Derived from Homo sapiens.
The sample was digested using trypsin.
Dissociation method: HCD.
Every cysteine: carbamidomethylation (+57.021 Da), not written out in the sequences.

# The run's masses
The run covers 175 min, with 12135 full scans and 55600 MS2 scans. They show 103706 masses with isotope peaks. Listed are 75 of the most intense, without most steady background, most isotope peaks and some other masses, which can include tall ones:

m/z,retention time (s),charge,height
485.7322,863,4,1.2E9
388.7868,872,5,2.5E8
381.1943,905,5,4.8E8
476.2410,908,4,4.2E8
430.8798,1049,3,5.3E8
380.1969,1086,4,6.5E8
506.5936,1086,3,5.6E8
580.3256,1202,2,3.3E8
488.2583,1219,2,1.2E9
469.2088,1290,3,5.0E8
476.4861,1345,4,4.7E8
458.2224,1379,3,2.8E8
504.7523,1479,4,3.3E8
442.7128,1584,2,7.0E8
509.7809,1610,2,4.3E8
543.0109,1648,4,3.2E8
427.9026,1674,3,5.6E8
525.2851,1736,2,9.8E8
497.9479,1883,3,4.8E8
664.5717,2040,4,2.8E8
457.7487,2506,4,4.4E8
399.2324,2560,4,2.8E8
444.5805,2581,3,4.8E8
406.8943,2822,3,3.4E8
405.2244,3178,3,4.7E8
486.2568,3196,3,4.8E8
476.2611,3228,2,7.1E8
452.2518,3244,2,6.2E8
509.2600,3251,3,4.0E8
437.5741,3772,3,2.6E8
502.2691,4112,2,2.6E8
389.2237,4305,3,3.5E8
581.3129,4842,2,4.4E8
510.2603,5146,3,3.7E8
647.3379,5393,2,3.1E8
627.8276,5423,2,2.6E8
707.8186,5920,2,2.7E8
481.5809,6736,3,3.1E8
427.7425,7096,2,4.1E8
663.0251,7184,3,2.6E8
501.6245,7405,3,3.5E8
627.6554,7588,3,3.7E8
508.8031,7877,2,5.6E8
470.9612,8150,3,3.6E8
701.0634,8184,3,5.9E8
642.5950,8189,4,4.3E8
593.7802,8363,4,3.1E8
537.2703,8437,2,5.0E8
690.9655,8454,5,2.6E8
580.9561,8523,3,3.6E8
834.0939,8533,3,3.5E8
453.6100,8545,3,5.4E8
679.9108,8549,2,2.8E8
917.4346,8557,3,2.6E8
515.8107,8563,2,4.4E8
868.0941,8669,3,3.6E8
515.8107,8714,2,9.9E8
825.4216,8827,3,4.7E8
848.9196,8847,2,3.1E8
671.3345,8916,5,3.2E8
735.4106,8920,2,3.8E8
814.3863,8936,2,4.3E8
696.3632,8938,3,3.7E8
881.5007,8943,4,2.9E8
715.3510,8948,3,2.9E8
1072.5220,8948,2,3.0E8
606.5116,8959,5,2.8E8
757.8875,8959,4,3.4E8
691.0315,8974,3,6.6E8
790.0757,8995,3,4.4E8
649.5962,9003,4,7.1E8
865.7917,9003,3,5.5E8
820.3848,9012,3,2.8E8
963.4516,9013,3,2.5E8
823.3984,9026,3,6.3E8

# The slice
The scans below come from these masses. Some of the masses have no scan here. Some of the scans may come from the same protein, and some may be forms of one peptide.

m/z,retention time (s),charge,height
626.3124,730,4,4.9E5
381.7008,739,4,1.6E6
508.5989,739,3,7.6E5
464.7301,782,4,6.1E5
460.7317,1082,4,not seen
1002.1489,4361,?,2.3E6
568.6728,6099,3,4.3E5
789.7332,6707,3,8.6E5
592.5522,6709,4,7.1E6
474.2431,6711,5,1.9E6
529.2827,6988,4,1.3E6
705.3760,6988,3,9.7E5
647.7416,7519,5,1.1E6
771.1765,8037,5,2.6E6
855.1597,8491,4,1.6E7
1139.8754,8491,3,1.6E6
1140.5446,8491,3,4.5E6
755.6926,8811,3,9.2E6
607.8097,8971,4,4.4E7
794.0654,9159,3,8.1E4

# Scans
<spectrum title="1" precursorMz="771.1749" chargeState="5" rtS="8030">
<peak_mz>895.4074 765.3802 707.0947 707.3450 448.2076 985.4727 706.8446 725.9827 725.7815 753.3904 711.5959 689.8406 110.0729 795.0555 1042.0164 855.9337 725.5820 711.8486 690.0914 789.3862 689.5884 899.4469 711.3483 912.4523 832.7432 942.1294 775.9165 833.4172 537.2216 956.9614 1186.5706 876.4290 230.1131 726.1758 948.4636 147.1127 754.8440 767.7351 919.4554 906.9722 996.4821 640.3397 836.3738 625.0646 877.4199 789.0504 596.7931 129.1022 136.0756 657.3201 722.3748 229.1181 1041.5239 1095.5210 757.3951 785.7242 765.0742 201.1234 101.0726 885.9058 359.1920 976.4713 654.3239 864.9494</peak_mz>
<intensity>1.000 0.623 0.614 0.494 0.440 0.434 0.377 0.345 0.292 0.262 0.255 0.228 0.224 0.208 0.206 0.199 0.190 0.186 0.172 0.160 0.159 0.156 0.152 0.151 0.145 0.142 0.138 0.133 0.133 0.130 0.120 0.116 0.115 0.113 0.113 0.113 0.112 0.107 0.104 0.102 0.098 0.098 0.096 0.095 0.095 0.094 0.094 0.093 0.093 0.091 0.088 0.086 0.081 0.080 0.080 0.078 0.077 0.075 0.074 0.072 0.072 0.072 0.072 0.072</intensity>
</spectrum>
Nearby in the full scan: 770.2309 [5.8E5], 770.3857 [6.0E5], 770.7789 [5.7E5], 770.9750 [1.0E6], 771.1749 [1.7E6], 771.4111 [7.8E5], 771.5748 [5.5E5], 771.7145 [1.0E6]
Ranking:
- LSDGRLRVGYVSSDFGNHPTSHLMQSIPGMHNPDK isolated at M+2 | 0.55
- LSDGRLRVGYVSSDFGNHPTSHLMQ[Deamidated]SIPGMHNPDK isolated at M+1 | 0.20
- LSDGRLRVGYVSSDFGN[Deamidated]HPTSHLMQSIPGMHNPDK isolated at M+1 | 0.10
The 1 Da shift has two readings: isotope or deamidation.
Fragment ions for the first candidate: 147.11 is y1 +K | 359.19 is y3 +PD | 895.41 is y8 | 448.21 is y8 2+ | 1095.52 is y10 +SI | 201.12 is b2 +LS | 753.39 is b14 2+ | 912.45 is b17 2+ +FGN | 654.32 is b18 3+ +H | 795.06 is b22 3+ | 832.74 is b23 3+ +L | 876.43 is b24 3+ +M | 129.10 is y1-H2O | 537.22 is PGMHN internal | 110.07 is imm H | 136.08 is imm Y

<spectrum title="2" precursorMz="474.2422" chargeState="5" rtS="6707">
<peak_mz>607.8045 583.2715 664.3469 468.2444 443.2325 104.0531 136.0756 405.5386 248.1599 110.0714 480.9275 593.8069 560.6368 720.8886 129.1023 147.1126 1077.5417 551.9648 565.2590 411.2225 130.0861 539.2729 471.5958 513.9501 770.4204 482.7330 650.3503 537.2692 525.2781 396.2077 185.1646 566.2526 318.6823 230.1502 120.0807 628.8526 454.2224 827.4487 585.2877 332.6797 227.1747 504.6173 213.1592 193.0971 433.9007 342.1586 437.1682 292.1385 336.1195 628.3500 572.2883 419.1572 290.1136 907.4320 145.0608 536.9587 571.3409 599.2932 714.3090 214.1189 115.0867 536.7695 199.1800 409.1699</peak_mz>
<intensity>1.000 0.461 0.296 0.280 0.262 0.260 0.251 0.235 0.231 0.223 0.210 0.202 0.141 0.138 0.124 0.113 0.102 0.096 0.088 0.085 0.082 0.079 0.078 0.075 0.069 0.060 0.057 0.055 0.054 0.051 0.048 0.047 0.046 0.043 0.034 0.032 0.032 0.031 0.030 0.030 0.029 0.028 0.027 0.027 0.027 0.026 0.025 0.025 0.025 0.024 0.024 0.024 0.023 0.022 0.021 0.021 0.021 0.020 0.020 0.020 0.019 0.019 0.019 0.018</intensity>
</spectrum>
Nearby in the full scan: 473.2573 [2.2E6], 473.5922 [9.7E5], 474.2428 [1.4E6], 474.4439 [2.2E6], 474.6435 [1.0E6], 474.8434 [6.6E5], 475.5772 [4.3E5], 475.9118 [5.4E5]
Ranking:
- AADRIHQDGIHILVNMN[Deamidated]GYTK | 0.99
Fragment ions: 147.11 is y1 +K | 248.16 is y2 +T | 411.22 is y3 +Y | 468.24 is y4 +G | 583.27 is y5 +N[Deamidated] | 292.14 is y5 2+ | 714.31 is y6 +M | 664.35 is b6 | 332.68 is b6 2+ | 907.43 is b8 +QD | 454.22 is b8 2+ | 482.73 is b9 2+ +G | 1077.54 is b10 +I | 539.27 is b10 2+ | 607.80 is b11 2+ +H | 405.54 is b11 3+ | 443.23 is b12 3+ +I | 720.89 is b13 2+ +L | 480.93 is b13 3+ | 770.42 is b14 2+ +V | 513.95 is b14 3+ | 827.45 is b15 2+ +N | 551.96 is b15 3+ | 129.10 is y1-H2O | 130.09 is y1-NH3 | 230.15 is y2-H2O | 565.26 is y5-H2O | 599.29 is b11-NH3 2+ | 115.09 is a2 | 185.16 is LV-CO internal | 199.18 is IL-CO internal | 213.16 is LV internal | 214.12 is VN internal | 227.17 is IL internal | 336.12 is N[Deamidated]GY internal | 437.17 is N[Deamidated]GYT internal | 104.05 is imm M | 110.07 is imm H | 136.08 is imm Y

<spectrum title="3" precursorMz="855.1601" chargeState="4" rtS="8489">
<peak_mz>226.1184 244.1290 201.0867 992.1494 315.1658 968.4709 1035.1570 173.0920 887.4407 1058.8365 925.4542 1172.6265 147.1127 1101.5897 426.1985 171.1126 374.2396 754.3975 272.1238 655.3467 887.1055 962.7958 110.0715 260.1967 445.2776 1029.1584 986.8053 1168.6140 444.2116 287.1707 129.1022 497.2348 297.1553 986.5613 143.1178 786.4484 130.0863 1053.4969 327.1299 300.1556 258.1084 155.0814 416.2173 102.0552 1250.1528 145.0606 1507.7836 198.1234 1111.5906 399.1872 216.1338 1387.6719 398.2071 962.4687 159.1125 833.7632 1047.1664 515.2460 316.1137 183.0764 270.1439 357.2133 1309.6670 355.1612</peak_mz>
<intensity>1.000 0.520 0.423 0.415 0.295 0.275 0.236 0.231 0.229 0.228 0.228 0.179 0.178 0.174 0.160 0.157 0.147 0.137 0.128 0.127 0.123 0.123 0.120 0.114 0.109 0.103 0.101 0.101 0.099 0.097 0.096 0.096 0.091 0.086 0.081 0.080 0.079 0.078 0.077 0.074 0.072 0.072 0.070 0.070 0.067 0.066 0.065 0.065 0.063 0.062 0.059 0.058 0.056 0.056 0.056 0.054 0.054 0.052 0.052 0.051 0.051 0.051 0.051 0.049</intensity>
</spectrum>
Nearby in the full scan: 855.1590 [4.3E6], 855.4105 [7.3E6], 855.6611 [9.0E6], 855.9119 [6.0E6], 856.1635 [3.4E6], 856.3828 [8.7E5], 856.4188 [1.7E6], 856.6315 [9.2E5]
Ranking:
- GSVAEAEDCYNTALRLCPTHADSLNNLANIK | 0.99
Fragment ions: 147.11 is y1 +K | 260.20 is y2 +I | 374.24 is y3 +N | 445.28 is y4 +A | 786.45 is y7 +NNL | 986.56 is y9 +SL | 1101.59 is y10 +D | 1172.63 is y11 +A | 655.35 is y12 2+ +H | 1507.78 is y14 +PT | 754.40 is y14 2+ | 1111.59 is y20 2+ | 1168.61 is y21 2+ +N | 1250.15 is y22 2+ +Y | 833.76 is y22 3+ | 887.11 is y23 3+ +C | 1387.67 is y24 2+ +D | 925.45 is y24 3+ | 968.47 is y25 3+ +E | 992.15 is y26 3+ +A | 1035.16 is y27 3+ +E | 1058.84 is y28 3+ +A | 145.06 is b2 +GS | 244.13 is b3 +V | 315.17 is b4 +A | 444.21 is b5 +E | 515.25 is b6 +A | 129.10 is y1-H2O | 130.09 is y1-NH3 | 357.21 is y3-NH3 | 226.12 is b3-H2O | 297.16 is b4-H2O | 426.20 is b5-H2O | 497.23 is b6-H2O | 216.13 is a3 | 287.17 is a4 | 416.22 is a5 | 143.12 is VA-CO internal | 155.08 is TA-H2O internal | 171.11 is VA internal | 173.09 is TA internal | 183.08 is AE-H2O internal | 201.09 is AE internal | 272.12 is AEA internal | 300.16 is VAE internal | 316.11 is AED internal | 102.06 is imm E | 110.07 is imm H | 887.44 is y23 3+ M+1

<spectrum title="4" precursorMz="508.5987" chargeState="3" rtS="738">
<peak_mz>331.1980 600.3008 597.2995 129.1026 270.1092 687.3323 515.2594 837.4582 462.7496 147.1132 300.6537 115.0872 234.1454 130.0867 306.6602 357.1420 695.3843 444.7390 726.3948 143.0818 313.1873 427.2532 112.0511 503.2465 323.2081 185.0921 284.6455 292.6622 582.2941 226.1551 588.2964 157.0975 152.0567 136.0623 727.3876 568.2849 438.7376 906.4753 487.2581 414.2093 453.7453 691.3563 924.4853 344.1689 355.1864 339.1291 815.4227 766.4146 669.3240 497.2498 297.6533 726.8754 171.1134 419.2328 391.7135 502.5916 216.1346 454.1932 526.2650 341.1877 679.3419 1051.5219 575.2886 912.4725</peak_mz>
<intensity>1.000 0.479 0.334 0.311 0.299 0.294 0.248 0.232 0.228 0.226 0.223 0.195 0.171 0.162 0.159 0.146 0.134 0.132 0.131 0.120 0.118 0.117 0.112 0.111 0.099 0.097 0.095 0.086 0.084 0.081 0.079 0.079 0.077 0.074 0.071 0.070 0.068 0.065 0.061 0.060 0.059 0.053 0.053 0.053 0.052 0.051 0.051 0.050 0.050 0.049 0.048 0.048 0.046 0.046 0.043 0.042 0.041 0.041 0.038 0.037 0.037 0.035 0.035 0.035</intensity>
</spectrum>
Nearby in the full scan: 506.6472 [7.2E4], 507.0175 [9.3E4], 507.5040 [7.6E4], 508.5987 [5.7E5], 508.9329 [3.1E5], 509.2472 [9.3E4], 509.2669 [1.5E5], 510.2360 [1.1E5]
Ranking:
- AAN[Deamidated]RTPPKSPGDPSK | 0.90
Fragment ions: 147.11 is y1 +K | 234.15 is y2 +S | 331.20 is y3 +P | 503.25 is y5 +GD | 600.30 is y6 +P | 300.65 is y6 2+ | 687.33 is y7 +S | 344.17 is y7 2+ | 815.42 is y8 +K | 912.47 is y9 +P | 691.36 is y13 2+ | 726.88 is y14 2+ +A | 143.08 is b2 +AA | 414.21 is b4 +N[Deamidated]R | 515.26 is b5 +T | 306.66 is b6 2+ +P | 355.19 is b7 2+ +P | 837.46 is b8 +K | 419.23 is b8 2+ | 924.49 is b9 +S | 462.75 is b9 2+ | 597.30 is b12 2+ +PGD | 129.10 is y1-H2O | 130.09 is y1-NH3 | 216.13 is y2-H2O | 313.19 is y3-H2O | 157.10 is y3-H2O 2+ | 582.29 is y6-H2O | 669.32 is y7-H2O | 497.25 is b5-H2O | 297.65 is b6-H2O 2+ | 906.48 is b9-H2O | 453.75 is b9-H2O 2+ | 588.30 is b12-H2O 2+ | 115.09 is a2 | 502.59 is p-H2O 3+ | 185.09 is SP internal | 226.16 is PK internal | 270.11 is PGD internal | 323.21 is PPK internal | 357.14 is SPGD internal | 454.19 is PGDPS internal

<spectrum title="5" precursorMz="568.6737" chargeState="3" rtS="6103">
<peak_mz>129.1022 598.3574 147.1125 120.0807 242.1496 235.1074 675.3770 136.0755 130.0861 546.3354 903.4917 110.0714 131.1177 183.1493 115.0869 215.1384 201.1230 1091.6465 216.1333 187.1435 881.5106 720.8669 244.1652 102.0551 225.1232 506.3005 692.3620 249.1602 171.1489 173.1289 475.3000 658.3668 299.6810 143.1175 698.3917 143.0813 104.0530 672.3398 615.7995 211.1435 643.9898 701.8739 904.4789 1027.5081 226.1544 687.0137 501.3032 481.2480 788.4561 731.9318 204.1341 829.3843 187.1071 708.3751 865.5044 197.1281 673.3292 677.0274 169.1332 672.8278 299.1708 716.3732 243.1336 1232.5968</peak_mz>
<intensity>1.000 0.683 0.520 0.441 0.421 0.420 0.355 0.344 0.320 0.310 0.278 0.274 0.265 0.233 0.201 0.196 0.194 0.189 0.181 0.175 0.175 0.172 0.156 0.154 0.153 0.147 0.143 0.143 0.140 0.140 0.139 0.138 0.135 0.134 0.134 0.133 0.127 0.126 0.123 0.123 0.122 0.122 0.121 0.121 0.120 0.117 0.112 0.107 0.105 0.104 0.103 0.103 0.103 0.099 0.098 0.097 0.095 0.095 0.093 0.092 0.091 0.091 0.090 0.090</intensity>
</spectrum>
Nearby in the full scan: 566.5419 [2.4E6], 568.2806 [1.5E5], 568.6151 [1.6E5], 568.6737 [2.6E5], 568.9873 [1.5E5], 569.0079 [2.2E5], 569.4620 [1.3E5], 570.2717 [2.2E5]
Ranking:
- AAVGVSKPLPSVPPSIGK | 0.99
Fragment ions: 147.11 is y1 +K | 204.13 is y2 +G | 501.30 is y5 +PSI | 598.36 is y6 +P | 299.68 is y6 2+ | 881.51 is y9 +PSV | 1091.65 is y11 +PL | 731.93 is y15 2+ | 143.08 is b2 +AA | 242.15 is b3 +V | 299.17 is b4 +G | 129.10 is y1-H2O | 130.09 is y1-NH3 | 187.11 is y2-NH3 | 115.09 is a2

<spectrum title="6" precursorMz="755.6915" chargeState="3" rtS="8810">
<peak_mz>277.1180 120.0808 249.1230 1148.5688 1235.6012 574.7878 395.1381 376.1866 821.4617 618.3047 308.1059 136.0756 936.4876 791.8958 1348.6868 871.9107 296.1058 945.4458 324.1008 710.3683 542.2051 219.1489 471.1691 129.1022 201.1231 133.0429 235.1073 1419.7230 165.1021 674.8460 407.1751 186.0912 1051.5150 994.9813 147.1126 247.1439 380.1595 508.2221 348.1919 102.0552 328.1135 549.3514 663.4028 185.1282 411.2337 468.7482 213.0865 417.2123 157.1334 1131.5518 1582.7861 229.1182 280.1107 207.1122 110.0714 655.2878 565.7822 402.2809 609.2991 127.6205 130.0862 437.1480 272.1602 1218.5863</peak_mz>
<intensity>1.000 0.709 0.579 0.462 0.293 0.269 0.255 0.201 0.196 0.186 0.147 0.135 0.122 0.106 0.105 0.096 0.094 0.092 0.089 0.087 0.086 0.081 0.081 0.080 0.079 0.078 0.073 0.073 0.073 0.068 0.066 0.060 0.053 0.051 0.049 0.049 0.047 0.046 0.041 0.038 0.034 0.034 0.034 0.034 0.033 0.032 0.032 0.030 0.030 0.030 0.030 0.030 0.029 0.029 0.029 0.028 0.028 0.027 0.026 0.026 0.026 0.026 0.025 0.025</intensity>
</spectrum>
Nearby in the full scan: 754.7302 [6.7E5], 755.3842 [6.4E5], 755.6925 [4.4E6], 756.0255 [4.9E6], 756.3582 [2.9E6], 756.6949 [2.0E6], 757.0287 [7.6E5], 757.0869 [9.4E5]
Ranking:
- FEVFCYALSPDDGTNFRVK | 0.99
Fragment ions: 147.11 is y1 +K | 402.28 is y3 +RV | 549.35 is y4 +F | 821.46 is y7 +GTN | 411.23 is y7 2+ | 936.49 is y8 +D | 468.75 is y8 2+ | 1051.52 is y9 +D | 1148.57 is y10 +P | 574.79 is y10 2+ | 1235.60 is y11 +S | 618.30 is y11 2+ | 1348.69 is y12 +L | 674.85 is y12 2+ | 1419.72 is y13 +A | 710.37 is y13 2+ | 1582.79 is y14 +Y | 791.90 is y14 2+ | 871.91 is y15 2+ +C | 945.45 is y16 2+ +F | 994.98 is y17 2+ +V | 277.12 is b2 +FE | 376.19 is b3 +V | 129.10 is y1-H2O | 130.09 is y1-NH3 | 1131.55 is y10-NH3 | 565.78 is y10-H2O 2+ | 609.30 is y11-H2O 2+ | 249.12 is a2 | 348.19 is a3 | 157.13 is AL-CO internal | 185.13 is AL internal | 201.12 is LS internal | 207.11 is YA-CO internal | 213.09 is PD internal | 219.15 is VF-CO internal | 229.12 is EV internal | 235.11 is YA internal | 247.14 is VF internal | 272.16 is ALS internal | 280.11 is FC-CO internal | 296.11 is CY-CO internal | 308.11 is FC internal | 324.10 is CY internal | 328.11 is PDD internal | 395.14 is CYA internal | 407.18 is VFC internal | 471.17 is FCY internal | 508.22 is CYAL internal | 542.21 is FCYA internal | 102.06 is imm E | 120.08 is imm F | 133.04 is imm C(cam) | 136.08 is imm Y

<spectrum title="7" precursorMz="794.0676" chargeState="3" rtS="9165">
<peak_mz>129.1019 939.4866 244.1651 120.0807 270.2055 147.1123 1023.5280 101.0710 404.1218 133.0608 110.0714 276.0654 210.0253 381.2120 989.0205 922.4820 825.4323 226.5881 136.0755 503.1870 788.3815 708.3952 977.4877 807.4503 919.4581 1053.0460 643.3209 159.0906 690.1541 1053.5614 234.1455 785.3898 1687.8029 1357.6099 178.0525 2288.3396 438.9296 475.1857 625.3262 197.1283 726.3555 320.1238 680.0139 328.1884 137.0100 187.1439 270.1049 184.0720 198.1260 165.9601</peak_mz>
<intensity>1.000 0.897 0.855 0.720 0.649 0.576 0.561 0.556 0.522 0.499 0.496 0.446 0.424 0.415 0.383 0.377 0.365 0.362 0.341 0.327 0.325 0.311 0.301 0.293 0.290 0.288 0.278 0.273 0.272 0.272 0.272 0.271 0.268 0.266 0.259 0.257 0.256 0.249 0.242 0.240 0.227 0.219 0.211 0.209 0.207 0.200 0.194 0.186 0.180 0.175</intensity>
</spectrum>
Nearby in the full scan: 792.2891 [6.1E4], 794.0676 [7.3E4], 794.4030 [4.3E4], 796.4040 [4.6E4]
Ranking:
- DCQVIDGRNVTVTDVDIVFSK | 0.99
Fragment ions: 147.11 is y1 +K | 234.15 is y2 +S | 381.21 is y3 +F | 708.40 is y6 +DIV | 807.45 is y7 +V | 922.48 is y8 +D | 1023.53 is y9 +T | 825.43 is y15 2+ | 939.49 is y17 2+ +ID | 989.02 is y18 2+ +V | 1053.05 is y19 2+ +Q | 276.07 is b2 +DC | 404.12 is b3 +Q | 503.19 is b4 +V | 129.10 is y1-H2O | 788.38 is p-NH3 3+ | 101.07 is imm Q | 120.08 is imm F

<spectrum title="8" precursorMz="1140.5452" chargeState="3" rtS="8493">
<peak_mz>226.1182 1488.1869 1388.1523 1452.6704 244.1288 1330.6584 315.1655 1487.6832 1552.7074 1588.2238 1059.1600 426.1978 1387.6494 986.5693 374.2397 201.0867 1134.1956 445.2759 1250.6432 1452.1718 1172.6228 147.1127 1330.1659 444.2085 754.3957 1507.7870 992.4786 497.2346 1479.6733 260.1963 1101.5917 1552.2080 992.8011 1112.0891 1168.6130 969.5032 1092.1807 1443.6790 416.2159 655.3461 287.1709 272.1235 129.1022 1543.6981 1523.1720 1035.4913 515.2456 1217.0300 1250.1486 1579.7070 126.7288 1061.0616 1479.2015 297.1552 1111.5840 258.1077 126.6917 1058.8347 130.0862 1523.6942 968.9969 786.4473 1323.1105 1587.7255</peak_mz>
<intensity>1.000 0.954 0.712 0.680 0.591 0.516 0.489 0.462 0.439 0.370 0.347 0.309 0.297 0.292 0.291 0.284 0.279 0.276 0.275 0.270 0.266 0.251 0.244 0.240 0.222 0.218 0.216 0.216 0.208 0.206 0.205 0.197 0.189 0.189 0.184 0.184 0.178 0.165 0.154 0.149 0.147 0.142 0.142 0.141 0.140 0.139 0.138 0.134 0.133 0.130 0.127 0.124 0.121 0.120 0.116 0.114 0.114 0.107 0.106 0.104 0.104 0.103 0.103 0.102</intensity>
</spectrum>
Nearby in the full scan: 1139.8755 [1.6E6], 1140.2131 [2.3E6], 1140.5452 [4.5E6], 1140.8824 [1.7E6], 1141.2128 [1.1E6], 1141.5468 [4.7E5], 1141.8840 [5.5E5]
Ranking:
- GSVAEAEDCYN[Deamidated]TALRLCPTHADSLNNLANIK isolated at M+1 | 0.85
- GSVAEAEDCYNTALRLCPTHADSLNNLANIK isolated at M+2 | 0.05
The 1 Da shift has two readings: isotope or deamidation.
Fragment ions for the first candidate: 147.11 is y1 +K | 260.20 is y2 +I | 374.24 is y3 +N | 445.28 is y4 +A | 786.45 is y7 +NNL | 986.57 is y9 +SL | 1101.59 is y10 +D | 1172.62 is y11 +A | 655.35 is y12 2+ +H | 1507.79 is y14 +PT | 754.40 is y14 2+ | 969.00 is y17 2+ +RLC | 1061.06 is y19 2+ +AL | 1111.58 is y20 2+ +T | 1250.64 is y22 2+ +YN[Deamidated] | 1330.66 is y23 2+ +C | 1388.15 is y24 2+ +D | 1452.67 is y25 2+ +E | 1488.19 is y26 2+ +A | 1552.71 is y27 2+ +E | 1588.22 is y28 2+ +A | 1059.16 is y28 3+ | 1092.18 is y29 3+ +V | 244.13 is b3 +GSV | 315.17 is b4 +A | 444.21 is b5 +E | 515.25 is b6 +A | 1217.03 is b22 2+ | 1487.68 is b27 2+ | 1523.17 is b28 2+ +A | 129.10 is y1-H2O | 130.09 is y1-NH3 | 1443.68 is y25-H2O 2+ | 1479.20 is y26-H2O 2+ | 1479.67 is y26-NH3 2+ | 1543.70 is y27-H2O 2+ | 1579.71 is y28-NH3 2+ | 226.12 is b3-H2O | 297.16 is b4-H2O | 426.20 is b5-H2O | 497.23 is b6-H2O | 287.17 is a4 | 416.22 is a5 | 1134.20 is p-H2O 3+ | 201.09 is AE internal | 272.12 is AEA internal | 969.50 is y17 2+ M+1 | 1112.09 is y20 2+ M+1

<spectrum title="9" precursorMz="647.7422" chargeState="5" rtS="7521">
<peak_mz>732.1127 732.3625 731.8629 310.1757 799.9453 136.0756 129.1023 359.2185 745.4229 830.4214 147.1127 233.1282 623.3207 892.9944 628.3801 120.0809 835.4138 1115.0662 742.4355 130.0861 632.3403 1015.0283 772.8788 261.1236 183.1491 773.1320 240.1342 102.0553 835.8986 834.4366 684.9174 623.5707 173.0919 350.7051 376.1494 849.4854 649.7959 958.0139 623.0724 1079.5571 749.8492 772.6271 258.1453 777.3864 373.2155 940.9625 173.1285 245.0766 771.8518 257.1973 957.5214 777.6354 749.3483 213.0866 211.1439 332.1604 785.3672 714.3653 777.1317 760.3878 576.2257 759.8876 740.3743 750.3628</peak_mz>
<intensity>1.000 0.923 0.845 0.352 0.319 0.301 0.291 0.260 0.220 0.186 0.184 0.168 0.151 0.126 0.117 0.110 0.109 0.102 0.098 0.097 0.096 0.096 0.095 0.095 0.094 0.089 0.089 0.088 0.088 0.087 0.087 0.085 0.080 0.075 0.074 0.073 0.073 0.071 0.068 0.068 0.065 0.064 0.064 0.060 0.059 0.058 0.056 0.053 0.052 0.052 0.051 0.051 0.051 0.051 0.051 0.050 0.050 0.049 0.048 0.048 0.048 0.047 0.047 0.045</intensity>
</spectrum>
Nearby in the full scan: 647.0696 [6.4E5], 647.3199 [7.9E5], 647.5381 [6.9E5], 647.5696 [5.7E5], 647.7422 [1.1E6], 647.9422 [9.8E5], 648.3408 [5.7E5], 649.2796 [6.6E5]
Ranking:
- KKPDYLPYAEDESVDDLAQQKPRSILSK isolated at M+1 | 0.99
Fragment ions: 147.11 is y1 +K | 628.38 is y11 2+ | 684.92 is y12 2+ +L | 742.44 is y13 2+ +D | 799.95 is y14 2+ +D | 849.49 is y15 2+ +V | 892.99 is y16 2+ +S | 957.52 is y17 2+ +E | 1015.03 is y18 2+ +D | 1079.56 is y19 2+ +E | 1115.07 is y20 2+ +A | 830.42 is y22 3+ +PY | 257.20 is b2 +KK | 129.10 is b2 2+ | 632.34 is b5 +PDY | 745.42 is b6 +L | 373.22 is b6 2+ | 130.09 is y1-NH3 | 332.16 is PYA internal | 376.15 is PDY internal | 576.23 is PYAED internal | 749.35 is PDYLPY internal | 102.06 is imm E | 136.08 is imm Y

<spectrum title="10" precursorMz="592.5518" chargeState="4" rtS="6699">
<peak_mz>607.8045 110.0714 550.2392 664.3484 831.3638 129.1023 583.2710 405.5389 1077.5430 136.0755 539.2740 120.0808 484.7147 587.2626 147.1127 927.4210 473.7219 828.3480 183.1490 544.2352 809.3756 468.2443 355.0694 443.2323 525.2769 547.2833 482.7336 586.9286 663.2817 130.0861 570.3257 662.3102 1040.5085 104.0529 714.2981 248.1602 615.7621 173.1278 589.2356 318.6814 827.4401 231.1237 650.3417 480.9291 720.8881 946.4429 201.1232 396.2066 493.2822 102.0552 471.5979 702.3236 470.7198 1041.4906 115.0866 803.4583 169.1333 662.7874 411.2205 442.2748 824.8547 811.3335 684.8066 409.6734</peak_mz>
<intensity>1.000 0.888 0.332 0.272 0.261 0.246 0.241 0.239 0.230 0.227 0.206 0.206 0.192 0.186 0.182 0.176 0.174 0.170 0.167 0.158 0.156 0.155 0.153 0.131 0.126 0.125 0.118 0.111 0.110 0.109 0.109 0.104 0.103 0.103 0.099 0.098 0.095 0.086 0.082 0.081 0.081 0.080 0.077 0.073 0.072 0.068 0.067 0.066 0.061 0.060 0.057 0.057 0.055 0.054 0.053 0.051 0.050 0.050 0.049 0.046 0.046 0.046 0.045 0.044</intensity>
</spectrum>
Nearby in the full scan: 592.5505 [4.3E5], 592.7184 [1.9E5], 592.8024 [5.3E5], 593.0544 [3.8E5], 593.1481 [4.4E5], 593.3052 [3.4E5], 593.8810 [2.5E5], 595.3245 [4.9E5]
Same neutral mass as scan 2, in a different charge state and at about the same time. The peaks in common include that scan's b13 2+, b13 3+, b15 2+, y1, y2, y3, y4 and y5.
Ranking:
- AADRIHQDGIHILVNMN[Deamidated]GYTK | 0.99
Fragment ions: 147.11 is y1 +K | 248.16 is y2 +T | 411.22 is y3 +Y | 468.24 is y4 +G | 583.27 is y5 +N[Deamidated] | 828.35 is y7 +NM | 927.42 is y8 +V | 1040.51 is y9 +L | 664.35 is b6 | 482.73 is b9 2+ +QDG | 1077.54 is b10 +I | 539.27 is b10 2+ | 607.80 is b11 2+ +H | 405.54 is b11 3+ | 443.23 is b12 3+ +I | 720.89 is b13 2+ +L | 480.93 is b13 3+ | 827.44 is b15 2+ +VN | 129.10 is y1-H2O | 130.09 is y1-NH3 | 811.33 is y7-NH3 | 946.44 is b9-H2O | 473.72 is b9-H2O 2+ | 115.09 is a2 | 104.05 is imm M | 110.07 is imm H | 136.08 is imm Y

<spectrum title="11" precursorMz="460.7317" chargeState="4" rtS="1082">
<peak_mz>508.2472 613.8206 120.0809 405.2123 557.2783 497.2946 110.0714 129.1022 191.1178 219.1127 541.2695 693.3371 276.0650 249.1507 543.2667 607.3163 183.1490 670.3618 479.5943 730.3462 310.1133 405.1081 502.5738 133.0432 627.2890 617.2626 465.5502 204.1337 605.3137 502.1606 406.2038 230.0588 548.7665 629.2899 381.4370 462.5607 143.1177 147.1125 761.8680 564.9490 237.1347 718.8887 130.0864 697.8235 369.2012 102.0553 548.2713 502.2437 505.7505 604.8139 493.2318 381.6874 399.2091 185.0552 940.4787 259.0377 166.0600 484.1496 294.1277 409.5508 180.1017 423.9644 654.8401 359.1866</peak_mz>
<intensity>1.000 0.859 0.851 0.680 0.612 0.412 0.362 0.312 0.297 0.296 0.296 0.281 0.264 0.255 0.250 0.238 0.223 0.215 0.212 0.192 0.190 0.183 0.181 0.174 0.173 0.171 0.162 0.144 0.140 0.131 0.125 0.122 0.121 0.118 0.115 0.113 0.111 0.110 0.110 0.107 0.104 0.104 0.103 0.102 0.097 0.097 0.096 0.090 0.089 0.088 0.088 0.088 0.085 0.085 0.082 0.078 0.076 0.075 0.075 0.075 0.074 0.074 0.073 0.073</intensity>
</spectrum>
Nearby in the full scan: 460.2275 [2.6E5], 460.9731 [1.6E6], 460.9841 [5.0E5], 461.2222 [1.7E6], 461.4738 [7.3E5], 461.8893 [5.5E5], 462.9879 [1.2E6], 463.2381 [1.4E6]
Ranking:
- FAVHGDARATGREMHGK | 0.90
Fragment ions: 147.11 is y1 +K | 204.13 is y2 +G | 607.32 is y11 2+ | 405.21 is y11 3+ | 693.34 is y13 2+ +GD | 462.56 is y13 3+ | 761.87 is y14 2+ +H | 508.25 is y14 3+ | 381.44 is y14 4+ | 541.27 is y15 3+ +V | 406.20 is y15 4+ | 564.95 is y16 3+ +A | 423.96 is y16 4+ | 219.11 is b2 +FA | 627.29 is b6 | 129.10 is y1-H2O | 130.09 is y1-NH3 | 191.12 is a2 | 310.11 is HGD internal | 102.06 is imm E | 110.07 is imm H | 120.08 is imm F | 381.69 is y14 4+ M+1

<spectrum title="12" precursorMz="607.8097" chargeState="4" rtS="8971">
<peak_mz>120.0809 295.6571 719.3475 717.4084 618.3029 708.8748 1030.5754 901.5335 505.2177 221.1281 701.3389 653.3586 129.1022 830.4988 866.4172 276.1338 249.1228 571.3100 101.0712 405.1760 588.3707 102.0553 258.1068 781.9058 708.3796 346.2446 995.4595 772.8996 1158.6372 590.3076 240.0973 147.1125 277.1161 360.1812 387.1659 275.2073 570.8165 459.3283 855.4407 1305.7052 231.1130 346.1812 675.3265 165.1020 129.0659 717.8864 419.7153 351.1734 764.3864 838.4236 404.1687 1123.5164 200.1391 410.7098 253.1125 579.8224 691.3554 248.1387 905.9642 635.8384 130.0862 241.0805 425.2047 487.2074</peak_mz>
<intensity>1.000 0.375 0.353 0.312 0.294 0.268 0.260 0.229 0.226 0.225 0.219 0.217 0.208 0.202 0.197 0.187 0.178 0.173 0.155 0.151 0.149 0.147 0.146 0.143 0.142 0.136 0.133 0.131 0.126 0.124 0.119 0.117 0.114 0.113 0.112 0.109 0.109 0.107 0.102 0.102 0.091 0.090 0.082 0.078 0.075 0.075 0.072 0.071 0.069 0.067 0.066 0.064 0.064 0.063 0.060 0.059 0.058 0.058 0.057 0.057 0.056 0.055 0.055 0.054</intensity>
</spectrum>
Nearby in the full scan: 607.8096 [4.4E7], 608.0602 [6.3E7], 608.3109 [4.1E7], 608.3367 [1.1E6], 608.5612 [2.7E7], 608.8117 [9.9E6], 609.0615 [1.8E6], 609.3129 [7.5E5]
Ranking:
- SCRTITFEQFQEALEELAKK | 0.99
Fragment ions: 147.11 is y1 +K | 275.21 is y2 +K | 346.24 is y3 +A | 459.33 is y4 +L | 588.37 is y5 +E | 717.41 is y6 +E | 830.50 is y7 +L | 901.53 is y8 +A | 1030.58 is y9 +E | 1158.64 is y10 +Q | 579.82 is y10 2+ | 1305.71 is y11 +F | 653.36 is y11 2+ | 781.91 is y13 2+ +EQ | 855.44 is y14 2+ +F | 905.96 is y15 2+ +T | 404.17 is b3 +SCR | 505.22 is b4 +T | 253.11 is b4 2+ | 618.30 is b5 +I | 719.35 is b6 +T | 360.18 is b6 2+ | 866.42 is b7 +F | 995.46 is b8 +E | 1123.52 is b9 +Q | 129.10 is y1-H2O | 130.09 is y1-NH3 | 570.82 is y10-H2O 2+ | 571.31 is y10-NH3 2+ | 708.38 is y12-H2O 2+ | 708.87 is y12-NH3 2+ | 772.90 is y13-H2O 2+ | 487.21 is b4-H2O | 701.34 is b6-H2O | 351.17 is b6-H2O 2+ | 590.31 is a5 | 691.36 is a6 | 838.42 is a7 | 200.14 is AK internal | 221.13 is TF-CO internal | 231.11 is TF-H2O internal | 240.10 is EQ-H2O internal | 248.14 is QF-CO internal | 249.12 is TF internal | 258.11 is EQ internal | 276.13 is QF internal | 277.12 is FE internal | 387.17 is FEQ-H2O internal | 405.18 is FEQ internal | 101.07 is imm Q | 102.06 is imm E | 120.08 is imm F

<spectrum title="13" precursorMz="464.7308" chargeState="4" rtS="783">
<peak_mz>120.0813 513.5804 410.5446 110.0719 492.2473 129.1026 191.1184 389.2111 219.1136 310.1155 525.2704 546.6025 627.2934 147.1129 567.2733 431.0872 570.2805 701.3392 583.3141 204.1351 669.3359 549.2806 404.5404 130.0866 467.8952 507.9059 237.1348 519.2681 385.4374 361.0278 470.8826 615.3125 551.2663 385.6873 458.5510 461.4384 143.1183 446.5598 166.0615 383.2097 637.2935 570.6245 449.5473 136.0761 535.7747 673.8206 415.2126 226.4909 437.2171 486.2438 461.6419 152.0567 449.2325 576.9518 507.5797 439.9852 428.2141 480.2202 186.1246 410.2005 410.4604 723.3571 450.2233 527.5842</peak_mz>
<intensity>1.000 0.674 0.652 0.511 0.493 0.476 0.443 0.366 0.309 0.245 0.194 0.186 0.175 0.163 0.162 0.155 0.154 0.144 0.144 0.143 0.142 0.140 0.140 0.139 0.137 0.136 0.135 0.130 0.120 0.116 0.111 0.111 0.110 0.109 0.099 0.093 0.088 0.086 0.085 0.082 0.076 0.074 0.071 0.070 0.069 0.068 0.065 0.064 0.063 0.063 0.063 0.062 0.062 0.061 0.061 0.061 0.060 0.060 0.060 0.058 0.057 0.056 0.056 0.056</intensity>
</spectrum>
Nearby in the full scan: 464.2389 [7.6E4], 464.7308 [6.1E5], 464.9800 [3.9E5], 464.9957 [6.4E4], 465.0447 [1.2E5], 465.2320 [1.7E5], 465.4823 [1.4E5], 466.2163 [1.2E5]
Compared with scan 11, the neutral mass is about 16.00 Da heavier. Shared peaks include that scan's b2, b6, y1 and y2. Moved by the same mass, divided by the ion's charge: scan 11's y11 2+ to 615.31, y11 3+ to 410.54, y13 2+ to 701.34, y13 3+ to 467.90, y14 3+ to 513.58.
Ranking:
- FAVHGDARATGREM[Oxidation]HGK | 0.90
Fragment ions: 147.11 is y1 +K | 204.14 is y2 +G | 615.31 is y11 2+ | 410.54 is y11 3+ | 701.34 is y13 2+ +GD | 467.90 is y13 3+ | 513.58 is y14 3+ +H | 385.44 is y14 4+ | 546.60 is y15 3+ +V | 570.28 is y16 3+ +A | 219.11 is b2 +FA | 627.29 is b6 | 129.10 is y1-H2O | 130.09 is y1-NH3 | 186.12 is y2-H2O | 583.31 is y11-CH4SO 2+ | 669.34 is y13-CH4SO 2+ | 191.12 is a2 | 237.13 is VH internal | 310.12 is HGD internal | 110.07 is imm H | 120.08 is imm F | 385.69 is y14 4+ M+1

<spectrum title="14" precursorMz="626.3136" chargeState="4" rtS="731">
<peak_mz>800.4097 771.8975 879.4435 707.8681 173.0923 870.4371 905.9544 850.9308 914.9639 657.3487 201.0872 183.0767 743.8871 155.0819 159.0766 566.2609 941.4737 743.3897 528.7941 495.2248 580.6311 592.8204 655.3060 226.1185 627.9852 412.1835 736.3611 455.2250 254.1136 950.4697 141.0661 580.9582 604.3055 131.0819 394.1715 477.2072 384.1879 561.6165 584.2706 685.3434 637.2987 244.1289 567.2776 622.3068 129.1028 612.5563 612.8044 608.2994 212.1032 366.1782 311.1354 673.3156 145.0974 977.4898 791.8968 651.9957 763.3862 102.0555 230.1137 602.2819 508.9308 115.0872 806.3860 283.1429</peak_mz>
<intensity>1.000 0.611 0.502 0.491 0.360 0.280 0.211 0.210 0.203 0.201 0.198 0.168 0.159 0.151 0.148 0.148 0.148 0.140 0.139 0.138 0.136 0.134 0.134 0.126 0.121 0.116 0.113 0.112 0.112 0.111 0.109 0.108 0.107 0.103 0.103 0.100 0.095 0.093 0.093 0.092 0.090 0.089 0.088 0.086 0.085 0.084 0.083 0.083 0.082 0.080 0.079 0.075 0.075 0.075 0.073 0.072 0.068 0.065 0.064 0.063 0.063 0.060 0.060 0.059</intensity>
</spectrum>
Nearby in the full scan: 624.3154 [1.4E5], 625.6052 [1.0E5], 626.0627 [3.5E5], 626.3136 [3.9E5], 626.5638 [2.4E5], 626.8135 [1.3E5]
Ranking:
- EAAGTTAAAGTGGATEQPPRHREHK isolated at M+1 | 0.99
Fragment ions: 528.79 is y8 2+ | 592.82 is y9 2+ +Q | 657.35 is y10 2+ +E | 707.87 is y11 2+ +T | 743.39 is y12 2+ +A | 771.90 is y13 2+ +G | 800.41 is y14 2+ +G | 850.93 is y15 2+ +T | 879.44 is y16 2+ +G | 914.96 is y17 2+ +A | 201.09 is b2 +EA | 602.28 is b7 | 673.32 is b8 +A | 129.10 is y1-H2O | 763.39 is y13-NH3 2+ | 791.90 is y14-NH3 2+ | 870.44 is y16-H2O 2+ | 905.95 is y17-H2O 2+ | 941.47 is y18-H2O 2+ | 977.49 is y19-NH3 2+ | 183.08 is b2-H2O | 254.11 is b3-H2O | 311.14 is b4-H2O | 412.18 is b5-H2O | 584.27 is b7-H2O | 655.31 is b8-H2O | 102.06 is a1 | 173.09 is a2 | 244.13 is a3 | 131.08 is GT-CO internal | 141.07 is GT-H2O internal | 159.08 is GT internal | 212.10 is AGT-H2O internal | 226.12 is QP internal | 230.11 is AGT internal | 743.89 is y12 2+ M+1

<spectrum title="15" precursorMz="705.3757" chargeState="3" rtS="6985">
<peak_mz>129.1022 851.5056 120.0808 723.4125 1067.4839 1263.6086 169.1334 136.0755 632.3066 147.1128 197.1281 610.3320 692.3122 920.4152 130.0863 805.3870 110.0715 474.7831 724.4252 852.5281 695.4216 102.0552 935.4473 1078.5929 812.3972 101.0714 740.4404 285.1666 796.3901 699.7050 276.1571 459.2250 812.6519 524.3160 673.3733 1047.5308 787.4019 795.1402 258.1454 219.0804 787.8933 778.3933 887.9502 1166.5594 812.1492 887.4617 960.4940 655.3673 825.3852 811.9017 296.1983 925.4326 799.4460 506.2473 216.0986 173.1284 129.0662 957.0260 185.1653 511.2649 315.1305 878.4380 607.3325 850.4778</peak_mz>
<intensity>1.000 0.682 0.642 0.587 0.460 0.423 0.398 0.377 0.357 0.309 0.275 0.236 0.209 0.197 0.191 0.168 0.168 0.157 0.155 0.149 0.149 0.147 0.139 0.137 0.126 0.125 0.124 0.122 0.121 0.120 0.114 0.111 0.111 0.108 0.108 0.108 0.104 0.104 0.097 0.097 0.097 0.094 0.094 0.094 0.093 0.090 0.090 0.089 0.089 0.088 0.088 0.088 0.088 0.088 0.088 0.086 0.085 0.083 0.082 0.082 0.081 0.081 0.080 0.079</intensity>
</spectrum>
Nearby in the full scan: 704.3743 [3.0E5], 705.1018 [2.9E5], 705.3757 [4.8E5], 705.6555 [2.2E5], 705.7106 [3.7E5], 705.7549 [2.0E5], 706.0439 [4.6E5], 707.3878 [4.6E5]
Ranking:
- QRPEVIKPVFDLGETEEK | 0.99
Fragment ions: 147.11 is y1 +K | 276.16 is y2 +E | 506.25 is y4 +TE | 692.31 is y6 +GE | 805.39 is y7 +L | 920.42 is y8 +D | 1067.48 is y9 +F | 1166.56 is y10 +V | 1263.61 is y11 +P | 632.31 is y11 2+ | 285.17 is b2 +QR | 511.26 is b4 +PE | 610.33 is b5 +V | 723.41 is b6 +I | 851.51 is b7 +K | 474.78 is b8 2+ +P | 524.32 is b9 2+ +V | 655.37 is b11 2+ +FD | 129.10 is y1-H2O | 130.09 is y1-NH3 | 258.15 is y2-H2O | 101.07 is a1 | 695.42 is a6 | 699.71 is p-NH3 3+ | 169.13 is PV-CO internal | 197.13 is PV internal | 459.23 is PVFD internal | 102.06 is imm E | 120.08 is imm F

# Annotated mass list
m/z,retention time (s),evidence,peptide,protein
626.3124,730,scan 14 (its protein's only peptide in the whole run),EAAGTTAAAGTGGATEQPPRHREHK isolated at M+1,SART1 (rests on one peptide)
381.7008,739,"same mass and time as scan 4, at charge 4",AAN[Deamidated]RTPPKSPGDPSK,TPPP
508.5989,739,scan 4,AAN[Deamidated]RTPPKSPGDPSK,TPPP
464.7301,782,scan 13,FAVHGDARATGREM[Oxidation]HGK,TPPP
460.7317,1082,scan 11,FAVHGDARATGREMHGK,TPPP
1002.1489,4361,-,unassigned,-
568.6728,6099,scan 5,AAVGVSKPLPSVPPSIGK,MADD
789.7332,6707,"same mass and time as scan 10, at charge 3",AADRIHQDGIHILVNMN[Deamidated]GYTK,OGT
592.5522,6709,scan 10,AADRIHQDGIHILVNMN[Deamidated]GYTK,OGT
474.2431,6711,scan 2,AADRIHQDGIHILVNMN[Deamidated]GYTK,OGT
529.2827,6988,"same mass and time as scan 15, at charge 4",QRPEVIKPVFDLGETEEK,MADD
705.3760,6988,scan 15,QRPEVIKPVFDLGETEEK,MADD
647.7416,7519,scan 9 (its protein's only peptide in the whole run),KKPDYLPYAEDESVDDLAQQKPRSILSK isolated at M+1,SART1 (rests on one peptide)
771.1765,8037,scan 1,LSDGRLRVGYVSSDFGNHPTSHLMQSIPGMHNPDK isolated at M+2 (uncertain),OGT
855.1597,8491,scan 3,GSVAEAEDCYNTALRLCPTHADSLNNLANIK,OGT
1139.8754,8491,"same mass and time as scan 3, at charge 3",GSVAEAEDCYNTALRLCPTHADSLNNLANIK,OGT
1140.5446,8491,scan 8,GSVAEAEDCYN[Deamidated]TALRLCPTHADSLNNLANIK isolated at M+1,OGT
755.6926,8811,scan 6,FEVFCYALSPDDGTNFRVK,OGT
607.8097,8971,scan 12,SCRTITFEQFQEALEELAKK,TPPP
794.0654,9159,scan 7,DCQVIDGRNVTVTDVDIVFSK,TPPP

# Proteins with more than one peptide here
- Scans 1, 2, 3, 6, 8 and 10: 4 peptides of UDP-N-acetylglucosamine--peptide N-acetylglucosaminyltransferase 110 kDa subunit (OGT, O15294). These scans cover residues 307-337, 551-604 and 624-644 of its 1046 residues.
- Scans 4, 7, 11, 12 and 13: 4 peptides of Tubulin polymerization-promoting protein (TPPP, O94811). These scans cover residues 10-24, 58-74, 82-102 and 107-126 of its 219 residues.
- Scans 5 and 15: 2 peptides of MAP kinase-activating death domain protein (MADD, Q8WXG6). These scans cover residues 731-748 and 1138-1155 of its 1647 residues.
- Scans 9 and 14: 2 peptides of U4/U6.U5 tri-snRNP-associated protein 1 (SART1, O43290). These scans cover residues 12-36 and 309-336 of its 800 residues.